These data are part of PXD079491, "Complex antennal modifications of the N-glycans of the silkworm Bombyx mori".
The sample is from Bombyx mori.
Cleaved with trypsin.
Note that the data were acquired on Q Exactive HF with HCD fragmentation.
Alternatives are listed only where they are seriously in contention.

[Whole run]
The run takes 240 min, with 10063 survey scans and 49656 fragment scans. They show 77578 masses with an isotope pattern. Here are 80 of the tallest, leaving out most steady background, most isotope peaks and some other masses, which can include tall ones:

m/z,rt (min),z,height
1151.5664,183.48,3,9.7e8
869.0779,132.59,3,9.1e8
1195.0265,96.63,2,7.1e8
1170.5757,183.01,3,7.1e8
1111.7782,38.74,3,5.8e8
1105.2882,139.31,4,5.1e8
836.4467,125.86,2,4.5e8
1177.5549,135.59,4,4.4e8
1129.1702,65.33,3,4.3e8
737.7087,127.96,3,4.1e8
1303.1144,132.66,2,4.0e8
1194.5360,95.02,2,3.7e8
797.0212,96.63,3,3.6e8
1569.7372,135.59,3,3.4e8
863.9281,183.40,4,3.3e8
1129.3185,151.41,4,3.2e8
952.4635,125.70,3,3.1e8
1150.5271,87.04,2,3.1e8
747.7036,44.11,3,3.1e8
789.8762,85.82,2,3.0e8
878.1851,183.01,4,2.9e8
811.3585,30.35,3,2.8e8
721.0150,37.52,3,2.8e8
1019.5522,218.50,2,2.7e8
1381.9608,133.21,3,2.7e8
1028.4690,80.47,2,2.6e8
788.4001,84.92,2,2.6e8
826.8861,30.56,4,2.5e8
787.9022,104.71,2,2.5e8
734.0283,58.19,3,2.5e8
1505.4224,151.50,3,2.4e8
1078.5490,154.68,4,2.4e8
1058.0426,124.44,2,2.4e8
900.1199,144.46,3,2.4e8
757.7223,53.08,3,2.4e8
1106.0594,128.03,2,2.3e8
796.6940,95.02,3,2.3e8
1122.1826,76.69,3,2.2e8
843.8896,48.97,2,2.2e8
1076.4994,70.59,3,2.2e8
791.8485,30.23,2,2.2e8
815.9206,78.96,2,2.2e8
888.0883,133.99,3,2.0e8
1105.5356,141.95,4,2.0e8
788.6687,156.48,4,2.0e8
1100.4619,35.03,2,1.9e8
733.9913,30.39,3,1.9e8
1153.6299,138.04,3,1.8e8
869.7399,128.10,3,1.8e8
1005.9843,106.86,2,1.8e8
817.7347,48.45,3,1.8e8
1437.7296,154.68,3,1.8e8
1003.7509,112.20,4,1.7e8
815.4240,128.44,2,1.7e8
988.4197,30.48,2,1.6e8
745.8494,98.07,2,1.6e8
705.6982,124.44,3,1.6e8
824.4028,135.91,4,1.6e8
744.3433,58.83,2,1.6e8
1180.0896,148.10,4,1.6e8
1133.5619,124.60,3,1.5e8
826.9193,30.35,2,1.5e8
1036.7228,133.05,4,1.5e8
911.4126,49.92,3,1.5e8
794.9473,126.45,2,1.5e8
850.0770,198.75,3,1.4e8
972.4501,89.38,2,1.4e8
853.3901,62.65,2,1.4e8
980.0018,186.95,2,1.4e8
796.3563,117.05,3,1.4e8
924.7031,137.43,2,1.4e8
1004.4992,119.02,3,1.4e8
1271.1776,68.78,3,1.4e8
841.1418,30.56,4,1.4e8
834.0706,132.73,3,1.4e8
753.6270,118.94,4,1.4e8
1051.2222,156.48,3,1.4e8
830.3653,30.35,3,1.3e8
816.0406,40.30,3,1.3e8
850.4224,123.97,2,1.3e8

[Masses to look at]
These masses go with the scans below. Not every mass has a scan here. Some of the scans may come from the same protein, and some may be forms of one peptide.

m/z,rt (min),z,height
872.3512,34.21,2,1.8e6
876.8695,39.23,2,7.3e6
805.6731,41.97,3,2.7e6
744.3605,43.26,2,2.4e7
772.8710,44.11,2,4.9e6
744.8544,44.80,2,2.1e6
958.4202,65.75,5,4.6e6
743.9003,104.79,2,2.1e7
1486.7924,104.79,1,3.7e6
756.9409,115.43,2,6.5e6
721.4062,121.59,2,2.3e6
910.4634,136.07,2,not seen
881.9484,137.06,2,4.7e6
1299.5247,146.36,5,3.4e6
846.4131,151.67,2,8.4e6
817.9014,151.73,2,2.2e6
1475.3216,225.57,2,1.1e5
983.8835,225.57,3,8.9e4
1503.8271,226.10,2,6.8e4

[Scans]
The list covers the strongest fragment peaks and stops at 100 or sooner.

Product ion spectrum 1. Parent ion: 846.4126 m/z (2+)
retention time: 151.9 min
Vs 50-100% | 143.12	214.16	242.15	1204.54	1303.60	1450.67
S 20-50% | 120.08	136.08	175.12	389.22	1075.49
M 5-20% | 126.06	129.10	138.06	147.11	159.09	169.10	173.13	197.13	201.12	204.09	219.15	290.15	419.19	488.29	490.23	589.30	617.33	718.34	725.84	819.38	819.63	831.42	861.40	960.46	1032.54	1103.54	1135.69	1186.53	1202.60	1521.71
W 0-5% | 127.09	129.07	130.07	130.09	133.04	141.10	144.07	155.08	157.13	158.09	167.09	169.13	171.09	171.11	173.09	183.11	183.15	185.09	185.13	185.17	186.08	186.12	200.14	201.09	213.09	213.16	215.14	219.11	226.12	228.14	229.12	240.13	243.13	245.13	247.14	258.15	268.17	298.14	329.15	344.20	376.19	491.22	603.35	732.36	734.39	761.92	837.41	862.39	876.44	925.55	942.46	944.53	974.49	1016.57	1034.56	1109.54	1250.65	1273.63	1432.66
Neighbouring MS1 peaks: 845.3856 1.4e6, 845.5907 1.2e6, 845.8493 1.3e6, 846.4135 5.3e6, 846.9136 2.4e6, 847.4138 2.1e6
Putative IDs: {"[Carbamidomethyl]-LAFVEDELEVAEDR": "highly likely"}
From: Tropomyosin-1 (Q1HPU0)
Peak identities: 120.08 [immonium F], 143.12 [a1], 158.09 [y1-NH3], 171.11 [b1], 173.09 [int(AE-CO)], 175.12 [y1], 201.09 [int(AE)], 201.12 [int(VE-CO)], 214.16 [a2], 215.14 [int(EL-CO)], 219.11 [int(AF)], 219.15 [int(FV-CO)], 229.12 [int(VE)], 242.15 [b2], 243.13 [int(EL)], 247.14 [int(FV)], 290.15 [y2], 376.19 [int(FVE)], 389.22 [b3], 419.19 [y3], 488.29 [b4], 490.23 [y4], 589.30 [y5], 617.33 [b5], 718.34 [y6], 725.84 [y12++], 732.36 [b6], 831.42 [y7], 837.41 [precursor-H2O++], 861.40 [b7], 942.46 [y8-H2O], 960.46 [y8], 974.49 [b8], 1075.49 [y9], 1186.53 [y10-H2O], 1202.60 [b10], 1204.54 [y10], 1273.63 [b11], 1303.60 [y11], 1432.66 [y12-H2O], 1450.67 [y12], 1521.71 [y13]

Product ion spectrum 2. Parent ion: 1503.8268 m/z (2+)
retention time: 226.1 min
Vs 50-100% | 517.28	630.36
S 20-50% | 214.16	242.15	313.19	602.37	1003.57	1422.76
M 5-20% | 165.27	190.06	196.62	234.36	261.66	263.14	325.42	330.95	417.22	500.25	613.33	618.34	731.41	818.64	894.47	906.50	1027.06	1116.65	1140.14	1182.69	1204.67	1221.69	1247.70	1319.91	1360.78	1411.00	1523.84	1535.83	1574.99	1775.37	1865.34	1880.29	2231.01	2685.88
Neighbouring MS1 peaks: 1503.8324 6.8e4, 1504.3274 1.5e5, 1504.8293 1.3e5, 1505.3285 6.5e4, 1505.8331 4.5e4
Putative IDs: {"[Carbamidomethyl]-AIAFGIPYIIMLYMGIQVILYYVTAL": "about even"}
From: Microsomal glutathione S-transferase 1 (A0A8R2QXT0), if the peptide is right
Peak identities: 214.16 [a2], 242.15 [b2], 263.14 [int(YV)], 313.19 [b3], 517.28 [b5], 602.37 [a6], 618.34 [int(PYIIM)], 630.36 [b6], 1003.57 [b9], 1116.65 [b10], 1182.69 [y10], 1247.70 [b11], 1360.78 [b12], 1523.84 [b13]

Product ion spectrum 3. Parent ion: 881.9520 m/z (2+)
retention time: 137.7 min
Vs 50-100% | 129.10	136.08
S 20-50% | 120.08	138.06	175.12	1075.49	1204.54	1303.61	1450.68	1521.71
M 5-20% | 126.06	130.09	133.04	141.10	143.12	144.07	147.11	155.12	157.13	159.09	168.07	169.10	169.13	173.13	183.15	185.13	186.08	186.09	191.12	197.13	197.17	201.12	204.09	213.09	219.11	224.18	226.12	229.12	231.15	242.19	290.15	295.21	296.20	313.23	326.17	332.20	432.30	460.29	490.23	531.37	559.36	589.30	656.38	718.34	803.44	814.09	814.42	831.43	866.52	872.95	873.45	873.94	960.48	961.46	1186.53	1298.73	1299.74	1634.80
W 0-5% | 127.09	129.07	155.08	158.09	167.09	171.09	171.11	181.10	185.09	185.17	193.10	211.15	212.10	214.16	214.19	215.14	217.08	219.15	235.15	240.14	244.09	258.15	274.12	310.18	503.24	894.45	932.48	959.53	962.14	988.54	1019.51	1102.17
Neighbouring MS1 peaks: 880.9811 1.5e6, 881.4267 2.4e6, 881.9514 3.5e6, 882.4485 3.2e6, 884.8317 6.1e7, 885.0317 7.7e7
Relative to scan 1, the neutral mass is about 71.08 Da heavier. Shared peaks include scan 1's y5, y6, y7, y9, y10, y11, y12 and y13. Moved by the same mass: that scan's b1 to 242.19 (b2 here), b2 to 313.23 (b3 here), b3 to 460.29 (b4 here), b4 to 559.36 (b5 here), b6 to 803.44 (b7 here).
Putative IDs: {"KLAFVEDELEVAEDR": "almost certain"}
From: Tropomyosin-1 (Q1HPU0)
Peak identities: 120.08 [immonium F], 158.09 [y1-NH3], 175.12 [y1], 214.19 [a2], 224.18 [b2-H2O], 242.19 [b2], 290.15 [y2], 295.21 [b3-H2O], 296.20 [b3-NH3], 313.23 [b3], 332.20 [int(LAF)], 432.30 [a4], 460.29 [b4], 490.23 [y4], 531.37 [a5], 559.36 [b5], 589.30 [y5], 718.34 [y6], 803.44 [b7], 831.43 [y7], 872.95 [precursor-H2O++], 873.45 [precursor-H2O++ 13C], 932.48 [b8], 1075.49 [y9], 1186.53 [y10-H2O], 1204.54 [y10], 1303.61 [y11], 1450.68 [y12], 1521.71 [y13], 1634.80 [y14]

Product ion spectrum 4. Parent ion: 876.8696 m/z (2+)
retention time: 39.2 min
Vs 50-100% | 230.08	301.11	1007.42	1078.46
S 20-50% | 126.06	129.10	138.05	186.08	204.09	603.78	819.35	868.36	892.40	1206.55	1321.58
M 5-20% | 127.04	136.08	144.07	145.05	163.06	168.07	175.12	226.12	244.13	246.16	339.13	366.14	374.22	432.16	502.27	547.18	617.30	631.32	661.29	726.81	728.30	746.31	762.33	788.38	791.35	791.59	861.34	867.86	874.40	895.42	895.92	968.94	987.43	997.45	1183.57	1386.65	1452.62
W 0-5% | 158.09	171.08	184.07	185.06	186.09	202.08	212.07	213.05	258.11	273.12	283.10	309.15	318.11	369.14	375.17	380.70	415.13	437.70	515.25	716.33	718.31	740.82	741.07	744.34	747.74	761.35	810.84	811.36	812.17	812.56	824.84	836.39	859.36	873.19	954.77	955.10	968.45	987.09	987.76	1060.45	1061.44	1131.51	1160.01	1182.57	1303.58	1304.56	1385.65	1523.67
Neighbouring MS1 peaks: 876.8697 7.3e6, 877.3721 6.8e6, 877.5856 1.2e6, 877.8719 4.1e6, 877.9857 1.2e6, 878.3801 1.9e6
Putative IDs: {"DNAMDKADTC[Carbamidomethyl]EQQAR": "almost certain"}
From: Tropomyosin-1 (Q1HPU0)
Peak identities: 158.09 [y1-NH3], 175.12 [y1], 186.09 [int(NA)], 202.08 [a2], 212.07 [b2-H2O], 213.05 [b2-NH3], 230.08 [b2], 244.13 [int(DK)], 246.16 [y2], 258.11 [int(EQ)], 273.12 [a3], 283.10 [b3-H2O], 301.11 [b3], 318.11 [int(AMD)], 374.22 [y3], 375.17 [int(MDK)], 415.13 [b4-NH3], 432.16 [b4], 502.27 [y4], 547.18 [b5], 603.78 [y10++], 631.32 [y5], 661.29 [y11++], 718.31 [a7], 726.81 [y12++], 728.30 [b7-H2O], 746.31 [b7], 762.33 [y13++], 791.35 [y6], 810.84 [y14-NH3++], 819.35 [y14++], 861.34 [b8], 867.86 [precursor-H2O++], 868.36 [precursor-NH3++], 892.40 [y7], 1007.42 [y8], 1060.45 [y9-H2O], 1061.44 [y9-NH3], 1078.46 [y9], 1206.55 [y10], 1303.58 [y11-H2O], 1304.56 [y11-NH3], 1321.58 [y11], 1452.62 [y12], 1523.67 [y13]

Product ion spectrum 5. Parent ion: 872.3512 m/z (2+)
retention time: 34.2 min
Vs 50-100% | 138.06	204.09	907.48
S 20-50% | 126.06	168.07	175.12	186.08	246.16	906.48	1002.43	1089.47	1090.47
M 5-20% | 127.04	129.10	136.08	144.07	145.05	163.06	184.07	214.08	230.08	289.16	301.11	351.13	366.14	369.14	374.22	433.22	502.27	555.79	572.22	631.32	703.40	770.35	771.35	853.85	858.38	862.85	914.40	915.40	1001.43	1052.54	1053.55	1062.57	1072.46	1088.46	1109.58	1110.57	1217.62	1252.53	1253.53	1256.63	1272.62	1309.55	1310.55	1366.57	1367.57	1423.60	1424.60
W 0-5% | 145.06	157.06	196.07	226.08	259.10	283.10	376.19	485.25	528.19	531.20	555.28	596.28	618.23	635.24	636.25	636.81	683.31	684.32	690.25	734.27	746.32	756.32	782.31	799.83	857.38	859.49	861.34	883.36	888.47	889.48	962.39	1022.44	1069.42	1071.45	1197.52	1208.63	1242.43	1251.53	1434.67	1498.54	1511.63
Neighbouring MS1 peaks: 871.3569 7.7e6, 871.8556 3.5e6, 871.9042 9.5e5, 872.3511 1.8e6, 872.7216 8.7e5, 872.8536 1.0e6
Putative IDs: {"DNAMDKADTC[Trioxidation]EQQAR": "about even"}
From: Tropomyosin-1 (Q1HPU0), if the peptide is right
Peak identities: 175.12 [y1], 230.08 [b2], 246.16 [y2], 283.10 [b3-H2O], 301.11 [b3], 374.22 [y3], 485.25 [y4-NH3], 502.27 [y4], 631.32 [y5], 746.32 [b7], 782.31 [y6], 861.34 [b8], 883.36 [y7], 962.39 [b9], 1069.42 [y9], 1197.52 [y10], 1242.43 [b11], 1498.54 [b13]

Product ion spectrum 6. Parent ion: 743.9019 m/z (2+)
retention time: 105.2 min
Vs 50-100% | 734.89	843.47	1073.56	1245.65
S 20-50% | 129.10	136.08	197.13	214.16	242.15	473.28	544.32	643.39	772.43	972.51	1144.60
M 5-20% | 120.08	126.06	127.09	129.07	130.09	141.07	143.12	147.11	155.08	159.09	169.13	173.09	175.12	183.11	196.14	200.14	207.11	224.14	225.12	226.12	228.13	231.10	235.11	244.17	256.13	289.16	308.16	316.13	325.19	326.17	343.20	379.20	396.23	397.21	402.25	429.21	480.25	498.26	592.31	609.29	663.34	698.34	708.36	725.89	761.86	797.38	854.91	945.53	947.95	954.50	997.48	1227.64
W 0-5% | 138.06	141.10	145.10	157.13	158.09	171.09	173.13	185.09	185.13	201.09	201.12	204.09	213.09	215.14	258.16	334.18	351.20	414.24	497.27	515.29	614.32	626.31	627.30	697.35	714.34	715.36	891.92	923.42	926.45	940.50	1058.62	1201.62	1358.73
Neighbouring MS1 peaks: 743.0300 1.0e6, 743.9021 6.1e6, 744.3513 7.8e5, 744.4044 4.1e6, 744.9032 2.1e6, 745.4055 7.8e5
Putative IDs: {"QLTATEAEVAALNR": "almost certain"}
From: Tropomyosin-1 (Q1HPU0)
Peak identities: 145.10 [int(TA-CO)], 155.08 [int(TA-H2O)], 157.13 [int(AL-CO)], 158.09 [y1-NH3], 173.09 [int(TA)], 175.12 [y1], 185.13 [int(AL)], 197.13 [int(LT-H2O)], 200.14 [int(LN-CO)], 201.09 [int(EA)], 213.09 [int(TE-H2O)], 214.16 [a2], 215.14 [int(LT)], 224.14 [b2-H2O], 225.12 [b2-NH3], 228.13 [int(LN)], 231.10 [int(TE)], 242.15 [b2], 289.16 [y2], 325.19 [b3-H2O], 326.17 [b3-NH3], 343.20 [b3], 396.23 [b4-H2O], 397.21 [b4-NH3], 402.25 [y3], 414.24 [b4], 473.28 [y4], 497.27 [b5-H2O], 498.26 [b5-NH3], 515.29 [b5], 544.32 [y5], 614.32 [y12-H2O++], 626.31 [b6-H2O], 627.30 [b6-NH3], 643.39 [y6], 697.35 [b7-H2O], 698.34 [b7-NH3], 715.36 [b7], 734.89 [precursor-H2O++], 772.43 [y7], 843.47 [y8], 926.45 [b9-NH3], 954.50 [y9-H2O], 972.51 [y9], 997.48 [b10-NH3], 1073.56 [y10], 1144.60 [y11], 1227.64 [y12-H2O], 1245.65 [y12], 1358.73 [y13]

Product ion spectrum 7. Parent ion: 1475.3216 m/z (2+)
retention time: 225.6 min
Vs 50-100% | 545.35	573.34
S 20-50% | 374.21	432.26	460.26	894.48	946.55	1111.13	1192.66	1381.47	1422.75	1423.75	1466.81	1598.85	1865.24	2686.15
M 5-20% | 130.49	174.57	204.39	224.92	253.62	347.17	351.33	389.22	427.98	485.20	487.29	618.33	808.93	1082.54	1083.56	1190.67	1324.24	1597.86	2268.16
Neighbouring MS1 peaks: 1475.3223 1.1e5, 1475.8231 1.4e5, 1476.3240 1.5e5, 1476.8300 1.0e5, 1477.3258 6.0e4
Putative IDs: {"AIAFGIPYIIMLYMGIQVILYYVTAL": "about even"}
From: Microsomal glutathione S-transferase 1 (A0A8R2QXT0), if the peptide is right
Peak identities: 374.21 [int(IPY)], 389.22 [int(IAFG)], 432.26 [a5], 460.26 [b5], 487.29 [int(IPYI)], 545.35 [a6], 573.34 [b6], 618.33 [int(PYIIM)], 946.55 [b9], 1190.67 [b11], 1466.81 [b13], 1597.86 [b14], 1598.85 [b14 13C]

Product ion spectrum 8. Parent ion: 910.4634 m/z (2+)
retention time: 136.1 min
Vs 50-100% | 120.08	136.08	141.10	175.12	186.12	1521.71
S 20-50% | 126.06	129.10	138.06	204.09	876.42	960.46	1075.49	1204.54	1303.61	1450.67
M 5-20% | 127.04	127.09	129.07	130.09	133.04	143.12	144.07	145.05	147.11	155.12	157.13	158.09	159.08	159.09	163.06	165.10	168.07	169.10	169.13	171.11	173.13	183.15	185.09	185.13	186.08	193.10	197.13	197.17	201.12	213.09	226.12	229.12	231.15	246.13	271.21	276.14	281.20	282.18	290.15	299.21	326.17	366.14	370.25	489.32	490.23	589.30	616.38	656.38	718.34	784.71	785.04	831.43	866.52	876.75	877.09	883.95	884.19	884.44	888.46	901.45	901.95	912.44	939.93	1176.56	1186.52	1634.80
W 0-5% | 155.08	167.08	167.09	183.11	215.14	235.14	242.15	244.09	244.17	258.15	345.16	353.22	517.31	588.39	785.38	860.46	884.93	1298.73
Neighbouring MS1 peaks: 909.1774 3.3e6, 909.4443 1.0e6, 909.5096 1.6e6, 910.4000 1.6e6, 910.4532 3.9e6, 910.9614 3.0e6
Compared with scan 3, the neutral mass is about 57.02 Da heavier. The peaks in common include scan 3's y6, y7, y9, y10, y11, y12, y13 and y14. Moved by the same mass: scan 3's b2 to 299.21, b3 to 370.25, b4 to 517.31, b5 to 616.38, b7 to 860.46.
Putative IDs: {"[Carbamidomethyl]-KLAFVEDELEVAEDR": "more likely than not", "K[Carbamidomethyl]LAFVEDELEVAEDR": "less likely"}
Localization is not certain.
From: Tropomyosin-1 (Q1HPU0)
Peak identities (first sequence): 120.08 [immonium F], 143.12 [int(VA-CO)], 157.13 [int(LA-CO)], 158.09 [y1-NH3], 171.11 [int(VA)], 175.12 [y1], 185.13 [int(LA)], 186.12 [b1], 201.12 [int(VE-CO)], 229.12 [int(VE)], 271.21 [a2], 281.20 [b2-H2O], 282.18 [b2-NH3], 290.15 [y2], 299.21 [b2], 353.22 [b3-NH3], 370.25 [b3], 489.32 [a4], 490.23 [y4], 517.31 [b4], 588.39 [a5], 589.30 [y5], 616.38 [b5], 718.34 [y6], 831.43 [y7], 860.46 [b7], 901.45 [precursor-H2O++], 901.95 [precursor-NH3++], 960.46 [y8], 1075.49 [y9], 1186.52 [y10-H2O], 1204.54 [y10], 1303.61 [y11], 1450.67 [y12], 1521.71 [y13], 1634.80 [y14]

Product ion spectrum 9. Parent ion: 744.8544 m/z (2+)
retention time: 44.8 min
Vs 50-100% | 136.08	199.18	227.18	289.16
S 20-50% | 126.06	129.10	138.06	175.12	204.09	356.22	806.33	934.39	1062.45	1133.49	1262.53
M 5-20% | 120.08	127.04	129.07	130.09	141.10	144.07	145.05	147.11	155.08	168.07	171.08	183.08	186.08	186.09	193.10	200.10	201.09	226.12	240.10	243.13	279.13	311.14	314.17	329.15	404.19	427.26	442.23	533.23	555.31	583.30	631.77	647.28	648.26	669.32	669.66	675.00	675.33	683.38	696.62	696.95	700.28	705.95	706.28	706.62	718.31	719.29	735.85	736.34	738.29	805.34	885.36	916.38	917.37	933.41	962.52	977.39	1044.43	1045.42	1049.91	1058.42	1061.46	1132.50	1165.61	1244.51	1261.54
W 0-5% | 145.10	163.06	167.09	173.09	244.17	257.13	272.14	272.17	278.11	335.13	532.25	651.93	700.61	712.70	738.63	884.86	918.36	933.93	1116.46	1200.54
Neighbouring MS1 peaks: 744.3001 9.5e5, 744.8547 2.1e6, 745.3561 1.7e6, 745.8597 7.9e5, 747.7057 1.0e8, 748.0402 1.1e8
Putative IDs: {"LLEAQQSADEN[Deamidated]NR": "almost certain"}
From: Tropomyosin-1 (Q1HPU0)
Peak identities: 173.09 [int(EA-CO)], 175.12 [y1], 183.08 [int(EA-H2O)], 199.18 [a2], 200.10 [int(AQ)], 201.09 [int(EA)], 227.18 [b2], 243.13 [int(LE)], 257.13 [int(QQ)], 272.14 [y2-NH3], 289.16 [y2], 311.14 [int(EAQ-H2O)], 314.17 [int(LEA)], 329.15 [int(EAQ)], 356.22 [b3], 404.19 [y3], 427.26 [b4], 442.23 [int(LEAQ)], 533.23 [y4], 555.31 [b5], 631.77 [y11++], 648.26 [y5], 683.38 [b6], 719.29 [y6], 735.85 [precursor-H2O++], 736.34 [precursor-NH3++], 806.33 [y7], 916.38 [y8-H2O], 917.37 [y8-NH3], 934.39 [y8], 1044.43 [y9-H2O], 1045.42 [y9-NH3], 1062.45 [y9], 1116.46 [y10-NH3], 1133.49 [y10], 1200.54 [b11], 1244.51 [y11-H2O], 1262.53 [y11]

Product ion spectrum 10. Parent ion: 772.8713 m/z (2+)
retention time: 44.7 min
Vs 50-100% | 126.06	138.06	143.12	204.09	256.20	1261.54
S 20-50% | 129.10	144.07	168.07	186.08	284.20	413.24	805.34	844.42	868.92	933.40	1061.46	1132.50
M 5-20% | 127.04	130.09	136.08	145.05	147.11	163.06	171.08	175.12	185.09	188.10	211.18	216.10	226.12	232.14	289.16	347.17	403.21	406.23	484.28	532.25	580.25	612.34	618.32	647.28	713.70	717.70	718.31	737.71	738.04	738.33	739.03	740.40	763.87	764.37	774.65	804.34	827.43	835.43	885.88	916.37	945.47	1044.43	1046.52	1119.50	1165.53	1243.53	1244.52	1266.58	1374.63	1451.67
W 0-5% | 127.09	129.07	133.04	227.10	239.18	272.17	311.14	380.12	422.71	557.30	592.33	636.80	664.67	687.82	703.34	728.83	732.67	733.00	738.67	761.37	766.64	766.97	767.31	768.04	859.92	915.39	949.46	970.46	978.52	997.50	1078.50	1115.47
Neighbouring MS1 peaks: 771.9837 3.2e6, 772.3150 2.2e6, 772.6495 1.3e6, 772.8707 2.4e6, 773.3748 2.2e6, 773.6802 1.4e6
Putative IDs: {"[Carbamidomethyl]-LLEAQQSADENNR": "more likely than not"}
From: Tropomyosin-1 (Q1HPU0), if the peptide is right
Peak identities: 143.12 [a1], 175.12 [y1], 188.10 [int(QS-CO)], 216.10 [int(QS)], 256.20 [a2], 284.20 [b2], 289.16 [y2], 403.21 [y3], 413.24 [b3], 484.28 [b4], 532.25 [y4], 612.34 [b5], 647.28 [y5], 687.82 [y12++], 718.31 [y6], 740.40 [b6], 763.87 [precursor-H2O++], 805.34 [y7], 827.43 [b7], 915.39 [y8-H2O], 916.37 [y8-NH3], 933.40 [y8], 1044.43 [y9-NH3], 1061.46 [y9], 1115.47 [y10-NH3], 1132.50 [y10], 1243.53 [y11-H2O], 1244.52 [y11-NH3], 1261.54 [y11], 1374.63 [y12]

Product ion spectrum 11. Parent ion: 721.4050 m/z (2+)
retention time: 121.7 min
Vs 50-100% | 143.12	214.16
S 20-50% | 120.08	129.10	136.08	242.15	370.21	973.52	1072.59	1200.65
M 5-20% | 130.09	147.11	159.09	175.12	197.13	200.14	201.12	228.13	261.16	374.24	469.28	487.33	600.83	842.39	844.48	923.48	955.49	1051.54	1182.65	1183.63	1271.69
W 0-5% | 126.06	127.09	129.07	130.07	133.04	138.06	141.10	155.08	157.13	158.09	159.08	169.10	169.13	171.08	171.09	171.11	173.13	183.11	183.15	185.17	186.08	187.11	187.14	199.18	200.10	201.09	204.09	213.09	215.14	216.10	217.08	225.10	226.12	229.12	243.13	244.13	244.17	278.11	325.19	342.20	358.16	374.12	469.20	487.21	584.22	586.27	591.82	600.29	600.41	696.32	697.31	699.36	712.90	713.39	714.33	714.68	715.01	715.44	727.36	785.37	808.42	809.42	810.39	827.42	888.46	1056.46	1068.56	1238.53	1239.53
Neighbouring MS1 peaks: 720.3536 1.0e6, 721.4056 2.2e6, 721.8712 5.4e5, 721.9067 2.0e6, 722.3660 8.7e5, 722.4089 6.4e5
Putative IDs: {"[Carbamidomethyl]-LAQVEEDLILNK": "more likely than not"}
From: Tropomyosin-1 (Q1HPU0), if the peptide is right
Peak identities: 129.10 [y1-H2O], 130.09 [y1-NH3], 143.12 [a1], 147.11 [y1], 171.11 [b1], 200.10 [int(AQ)], 200.14 [int(QV-CO)], 201.12 [int(VE-CO)], 214.16 [a2], 228.13 [int(QV)], 229.12 [int(VE)], 242.15 [b2], 244.13 [y2-NH3], 261.16 [y2], 358.16 [int(VEE)], 370.21 [b3], 374.12 [int(EED)], 374.24 [y3], 469.28 [b4], 487.21 [int(EEDL)], 487.33 [y4], 591.82 [y10-H2O++], 600.41 [y5], 600.83 [y10++], 715.44 [y6], 727.36 [b6], 842.39 [b7], 844.48 [y7], 973.52 [y8], 1051.54 [b9-NH3], 1068.56 [b9], 1072.59 [y9], 1182.65 [y10-H2O], 1183.63 [y10-NH3], 1200.65 [y10], 1271.69 [y11]

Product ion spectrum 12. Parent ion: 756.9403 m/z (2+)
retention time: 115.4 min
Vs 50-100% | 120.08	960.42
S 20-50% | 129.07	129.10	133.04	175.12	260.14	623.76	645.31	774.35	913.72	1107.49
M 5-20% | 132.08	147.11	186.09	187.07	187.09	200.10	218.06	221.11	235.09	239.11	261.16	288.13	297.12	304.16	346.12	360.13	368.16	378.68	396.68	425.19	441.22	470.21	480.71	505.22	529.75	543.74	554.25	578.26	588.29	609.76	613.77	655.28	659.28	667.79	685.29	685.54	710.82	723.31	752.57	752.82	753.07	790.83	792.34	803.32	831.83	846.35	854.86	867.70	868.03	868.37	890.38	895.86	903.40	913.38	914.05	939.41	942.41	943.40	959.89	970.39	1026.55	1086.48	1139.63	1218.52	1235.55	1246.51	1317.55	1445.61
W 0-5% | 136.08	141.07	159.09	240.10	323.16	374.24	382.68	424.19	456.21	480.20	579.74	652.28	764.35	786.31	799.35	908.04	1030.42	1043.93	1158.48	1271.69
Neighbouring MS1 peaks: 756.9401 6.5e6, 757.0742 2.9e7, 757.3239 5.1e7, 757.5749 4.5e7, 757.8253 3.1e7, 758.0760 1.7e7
Putative IDs: {"KLAQVEEDLILNK": "highly likely"}
From: Tropomyosin-1 (Q1HPU0)
Peak identities: 129.10 [y1-H2O], 147.11 [y1], 261.16 [y2], 374.24 [y3], 1026.55 [b9], 1139.63 [b10], 1271.69 [y11]
Looks chimeric with: TWHTEHFFC[Carbamidomethyl]AQC[Carbamidomethyl]GQQFGEEGFHER, charge 4, m/z 757.07; its peaks: 175.12 [y1], 288.13 [b2], 304.16 [y2], 425.19 [b3], 441.22 [y3], 588.29 [y4], 645.31 [y5], 655.28 [b5], 774.35 [y6], 792.34 [b6], 903.40 [y7], 939.41 [b7], 960.42 [y8], 1086.48 [b8], 1107.49 [y9], 1235.55 [y10], 1246.51 [b9], 1317.55 [b10], 1445.61 [b11]

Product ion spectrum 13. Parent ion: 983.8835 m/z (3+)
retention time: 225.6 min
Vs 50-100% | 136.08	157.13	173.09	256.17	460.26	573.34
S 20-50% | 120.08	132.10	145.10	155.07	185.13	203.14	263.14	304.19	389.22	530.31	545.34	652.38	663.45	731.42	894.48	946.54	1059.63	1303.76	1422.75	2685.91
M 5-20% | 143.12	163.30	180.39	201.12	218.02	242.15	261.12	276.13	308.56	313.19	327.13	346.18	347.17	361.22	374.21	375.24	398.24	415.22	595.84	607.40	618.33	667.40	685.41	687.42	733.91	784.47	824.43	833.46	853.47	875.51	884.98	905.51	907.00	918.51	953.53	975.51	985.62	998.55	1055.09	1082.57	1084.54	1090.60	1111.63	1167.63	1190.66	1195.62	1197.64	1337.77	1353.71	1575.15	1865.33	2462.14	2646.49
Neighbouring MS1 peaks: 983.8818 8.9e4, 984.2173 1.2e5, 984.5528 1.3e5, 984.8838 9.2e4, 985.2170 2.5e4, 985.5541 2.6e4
Putative IDs: {"AIAFGIPYIIMLYMGIQVILYYVTAL": "highly likely"}
From: Microsomal glutathione S-transferase 1 (A0A8R2QXT0)
Peak identities: 120.08 [immonium F], 132.10 [y1], 136.08 [immonium Y], 157.13 [a2], 185.13 [b2], 203.14 [y2], 256.17 [b3], 276.13 [int(AFG)], 304.19 [y3], 374.21 [int(IPY)], 389.22 [int(IAFG)], 398.24 [int(GIQV)], 460.26 [b5], 545.34 [a6], 573.34 [b6], 618.33 [int(PYIIM)], 652.38 [b7-H2O], 731.42 [int(PYIIML)], 833.46 [b8], 946.54 [b9], 1059.63 [b10], 1190.66 [b11], 1303.76 [b12]

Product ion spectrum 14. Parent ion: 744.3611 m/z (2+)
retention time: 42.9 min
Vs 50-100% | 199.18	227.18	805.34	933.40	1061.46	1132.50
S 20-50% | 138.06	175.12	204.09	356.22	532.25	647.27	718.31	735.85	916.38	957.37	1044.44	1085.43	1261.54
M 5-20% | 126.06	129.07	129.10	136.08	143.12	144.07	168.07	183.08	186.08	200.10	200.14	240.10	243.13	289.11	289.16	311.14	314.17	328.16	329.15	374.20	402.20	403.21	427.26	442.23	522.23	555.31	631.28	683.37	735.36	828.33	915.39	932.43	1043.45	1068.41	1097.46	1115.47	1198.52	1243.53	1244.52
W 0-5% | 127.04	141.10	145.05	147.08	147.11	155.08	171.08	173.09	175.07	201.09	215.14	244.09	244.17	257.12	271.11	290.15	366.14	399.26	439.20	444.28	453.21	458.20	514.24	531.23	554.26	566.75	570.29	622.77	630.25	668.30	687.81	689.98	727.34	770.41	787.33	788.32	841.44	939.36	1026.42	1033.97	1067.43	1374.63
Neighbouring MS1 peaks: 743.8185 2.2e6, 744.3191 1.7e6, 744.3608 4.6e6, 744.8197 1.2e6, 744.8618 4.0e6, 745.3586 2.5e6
Relative to scan 9, this peptide measures about 0.99 Da lighter. Recurring here: scan 9's b2, b3, b4, b5, b6, y1 and y2. Moved by the same mass: that scan's y3 to 403.21, y4 to 532.25, y5 to 647.27, y6 to 718.31, y7 to 805.34.
Putative IDs: {"LLEAQQSADENNR": "almost certain"}
From: Tropomyosin-1 (Q1HPU0)
Peak identities: 173.09 [int(EA-CO)], 175.12 [y1], 183.08 [int(EA-H2O)], 199.18 [a2], 200.10 [int(AQ)], 201.09 [int(EA)], 215.14 [int(LE-CO)], 227.18 [b2], 243.13 [int(LE)], 244.09 [int(EN)], 257.12 [int(QQ)], 289.16 [y2], 311.14 [int(EAQ-H2O)], 314.17 [int(LEA)], 328.16 [int(AQQ)], 329.15 [int(EAQ)], 356.22 [b3], 399.26 [a4], 403.21 [y3], 427.26 [b4], 442.23 [int(LEAQ)], 458.20 [y8-H2O++], 514.24 [y4-H2O], 522.23 [y9-H2O++], 531.23 [y9++], 532.25 [y4], 555.31 [b5], 566.75 [y10++], 622.77 [y11-NH3++], 630.25 [y5-NH3], 631.28 [y11++], 647.27 [y5], 683.37 [b6], 687.81 [y12++], 718.31 [y6], 735.85 [precursor-NH3++], 770.41 [b7], 787.33 [y7-H2O], 788.32 [y7-NH3], 805.34 [y7], 841.44 [b8], 915.39 [y8-H2O], 916.38 [y8-NH3], 933.40 [y8], 1043.45 [y9-H2O], 1044.44 [y9-NH3], 1061.46 [y9], 1115.47 [y10-NH3], 1132.50 [y10], 1243.53 [y11-H2O], 1244.52 [y11-NH3], 1261.54 [y11], 1374.63 [y12]
Looks chimeric with: SSNIQEC[Carbamidomethyl]NTYDR, charge 2, m/z 743.82; its peaks: 175.07 [b2], 289.11 [b3], 290.15 [y2], 402.20 [b4], 453.21 [y3], 554.26 [y4], 668.30 [y5], 828.33 [y6], 957.37 [y7], 1085.43 [y8], 1198.52 [y9]

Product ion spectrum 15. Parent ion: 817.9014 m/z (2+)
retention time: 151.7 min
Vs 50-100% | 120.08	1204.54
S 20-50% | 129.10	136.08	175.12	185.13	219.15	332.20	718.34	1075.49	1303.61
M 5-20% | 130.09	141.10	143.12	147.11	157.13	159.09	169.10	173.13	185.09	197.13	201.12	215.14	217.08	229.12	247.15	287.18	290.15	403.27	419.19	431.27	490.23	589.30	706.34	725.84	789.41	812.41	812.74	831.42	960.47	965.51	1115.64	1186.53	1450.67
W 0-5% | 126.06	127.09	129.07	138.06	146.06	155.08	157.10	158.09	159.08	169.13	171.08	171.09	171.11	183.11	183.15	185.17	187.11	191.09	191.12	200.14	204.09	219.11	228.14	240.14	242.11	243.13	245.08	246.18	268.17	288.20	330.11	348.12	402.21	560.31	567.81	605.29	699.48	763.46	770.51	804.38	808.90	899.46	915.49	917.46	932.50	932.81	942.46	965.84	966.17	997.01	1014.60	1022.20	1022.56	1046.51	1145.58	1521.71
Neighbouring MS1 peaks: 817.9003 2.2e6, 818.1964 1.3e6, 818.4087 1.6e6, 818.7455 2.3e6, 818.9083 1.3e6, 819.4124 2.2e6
Against scan 1, this peptide measures about 57.02 Da lighter. Recurring here: scan 1's y7, y8, y9, y10, y11, y12, y12++ and y13. Shifted by that mass: that scan's b2 to 185.13, b3 to 332.20, b4 to 431.27, b5 to 560.31, b7 to 804.38.
Putative IDs: {"LAFVEDELEVAEDR": "almost certain"}
From: Tropomyosin-1 (Q1HPU0)
Peak identities: 120.08 [immonium F], 143.12 [int(VA-CO)], 157.13 [a2], 158.09 [y1-NH3], 171.11 [int(VA)], 175.12 [y1], 185.13 [b2], 191.12 [int(AF-CO)], 201.12 [int(VE-CO)], 215.14 [int(EL-CO)], 217.08 [int(ED-CO)], 219.11 [int(AF)], 219.15 [int(FV-CO)], 229.12 [int(VE)], 243.13 [int(EL)], 245.08 [int(ED)], 247.15 [int(FV)], 290.15 [y2], 332.20 [b3], 403.27 [a4], 419.19 [y3], 431.27 [b4], 490.23 [y4], 560.31 [b5], 589.30 [y5], 718.34 [y6], 725.84 [y12++], 804.38 [b7], 808.90 [precursor-H2O++], 831.42 [y7], 899.46 [b8-H2O], 917.46 [b8], 942.46 [y8-H2O], 960.47 [y8], 1046.51 [b9], 1075.49 [y9], 1145.58 [b10], 1186.53 [y10-H2O], 1204.54 [y10], 1303.61 [y11], 1450.67 [y12], 1521.71 [y13]
Looks chimeric with: MSEIYSHQSFQTDEALNILVK, charge 3, m/z 818.41; its peaks: 147.11 [y1], 246.18 [y2], 348.12 [b3], 699.48 [y6], 770.51 [y7], 1115.64 [y10]

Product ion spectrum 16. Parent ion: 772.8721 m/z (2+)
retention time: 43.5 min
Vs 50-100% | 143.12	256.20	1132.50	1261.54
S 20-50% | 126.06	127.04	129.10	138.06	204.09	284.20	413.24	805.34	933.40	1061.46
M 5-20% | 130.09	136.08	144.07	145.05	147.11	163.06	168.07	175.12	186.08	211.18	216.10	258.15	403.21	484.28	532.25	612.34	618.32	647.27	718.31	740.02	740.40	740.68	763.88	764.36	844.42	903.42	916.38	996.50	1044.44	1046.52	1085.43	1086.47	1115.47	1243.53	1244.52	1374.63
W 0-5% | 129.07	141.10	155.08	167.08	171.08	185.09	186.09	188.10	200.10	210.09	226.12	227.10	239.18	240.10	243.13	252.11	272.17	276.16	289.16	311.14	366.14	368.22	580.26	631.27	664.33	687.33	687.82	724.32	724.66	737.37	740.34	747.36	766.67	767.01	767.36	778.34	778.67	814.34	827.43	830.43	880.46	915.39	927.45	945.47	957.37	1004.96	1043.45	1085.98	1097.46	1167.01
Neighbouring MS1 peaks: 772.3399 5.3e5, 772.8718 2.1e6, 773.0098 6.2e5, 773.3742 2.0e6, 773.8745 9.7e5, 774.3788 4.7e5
Compared with scan 14, the neutral mass is about 57.02 Da heavier. Shared peaks include scan 14's y7, y8, y9, y10, y11, y11++, y12 and y12++. Moved by the same mass: that scan's b2 to 284.20, b3 to 413.24, b4 to 484.28, b5 to 612.34, b6 to 740.40.
Putative IDs: {"[Carbamidomethyl]-LLEAQQSADENNR": "more likely than not"}
From: Tropomyosin-1 (Q1HPU0), if the peptide is right
Peak identities: 143.12 [a1], 175.12 [y1], 188.10 [int(QS-CO)], 200.10 [int(AQ)], 216.10 [int(QS)], 243.13 [int(LE)], 256.20 [a2], 284.20 [b2], 289.16 [y2], 403.21 [y3], 413.24 [b3], 484.28 [b4], 532.25 [y4], 612.34 [b5], 631.27 [y11++], 647.27 [y5], 687.82 [y12++], 718.31 [y6], 740.40 [b6], 805.34 [y7], 827.43 [b7], 880.46 [b8-H2O], 915.39 [y8-H2O], 916.38 [y8-NH3], 933.40 [y8], 1043.45 [y9-H2O], 1044.44 [y9-NH3], 1061.46 [y9], 1115.47 [y10-NH3], 1132.50 [y10], 1243.53 [y11-H2O], 1244.52 [y11-NH3], 1261.54 [y11], 1374.63 [y12]

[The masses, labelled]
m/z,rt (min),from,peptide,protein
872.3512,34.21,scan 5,DNAMDKADTC[Trioxidation]EQQAR (only a guess),"Tropomyosin-1 (Q1HPU0), if the peptide is right"
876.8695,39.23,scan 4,DNAMDKADTC[Carbamidomethyl]EQQAR,Tropomyosin-1 (Q1HPU0)
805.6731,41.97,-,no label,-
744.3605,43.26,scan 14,LLEAQQSADENNR,Tropomyosin-1 (Q1HPU0)
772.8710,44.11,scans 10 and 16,[Carbamidomethyl]-LLEAQQSADENNR (uncertain),"Tropomyosin-1 (Q1HPU0), if the peptide is right"
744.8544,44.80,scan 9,LLEAQQSADEN[Deamidated]NR,Tropomyosin-1 (Q1HPU0)
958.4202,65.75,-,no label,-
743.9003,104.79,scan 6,QLTATEAEVAALNR,Tropomyosin-1 (Q1HPU0)
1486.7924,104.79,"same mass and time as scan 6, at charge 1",QLTATEAEVAALNR,Tropomyosin-1 (Q1HPU0)
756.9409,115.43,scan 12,KLAQVEEDLILNK,Tropomyosin-1 (Q1HPU0)
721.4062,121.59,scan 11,[Carbamidomethyl]-LAQVEEDLILNK (uncertain),"Tropomyosin-1 (Q1HPU0), if the peptide is right"
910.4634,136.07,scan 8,[Carbamidomethyl]-KLAFVEDELEVAEDR (site uncertain),Tropomyosin-1 (Q1HPU0)
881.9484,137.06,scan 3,KLAFVEDELEVAEDR,Tropomyosin-1 (Q1HPU0)
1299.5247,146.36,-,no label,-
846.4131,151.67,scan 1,[Carbamidomethyl]-LAFVEDELEVAEDR,Tropomyosin-1 (Q1HPU0)
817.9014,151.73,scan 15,LAFVEDELEVAEDR,Tropomyosin-1 (Q1HPU0)
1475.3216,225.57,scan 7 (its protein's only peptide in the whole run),AIAFGIPYIIMLYMGIQVILYYVTAL (uncertain),"Microsomal glutathione S-transferase 1 (A0A8R2QXT0), if the peptide is right (rests on one peptide)"
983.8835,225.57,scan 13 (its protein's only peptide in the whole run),AIAFGIPYIIMLYMGIQVILYYVTAL,Microsomal glutathione S-transferase 1 (A0A8R2QXT0) (rests on one peptide)
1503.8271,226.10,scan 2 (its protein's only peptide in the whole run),[Carbamidomethyl]-AIAFGIPYIIMLYMGIQVILYYVTAL (only a guess),"Microsomal glutathione S-transferase 1 (A0A8R2QXT0), if the peptide is right (rests on one peptide)"

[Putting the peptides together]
- Scans 1, 3, 4, 6, 8, 9, 12, 14 and 15: 6 peptides of Tropomyosin-1 (Q1HPU0). These scans cover residues 16-30, 49-61, 77-90, 113-125 and 168-182 of its 284 residues. Scans 5, 10, 11 and 16 may belong here too.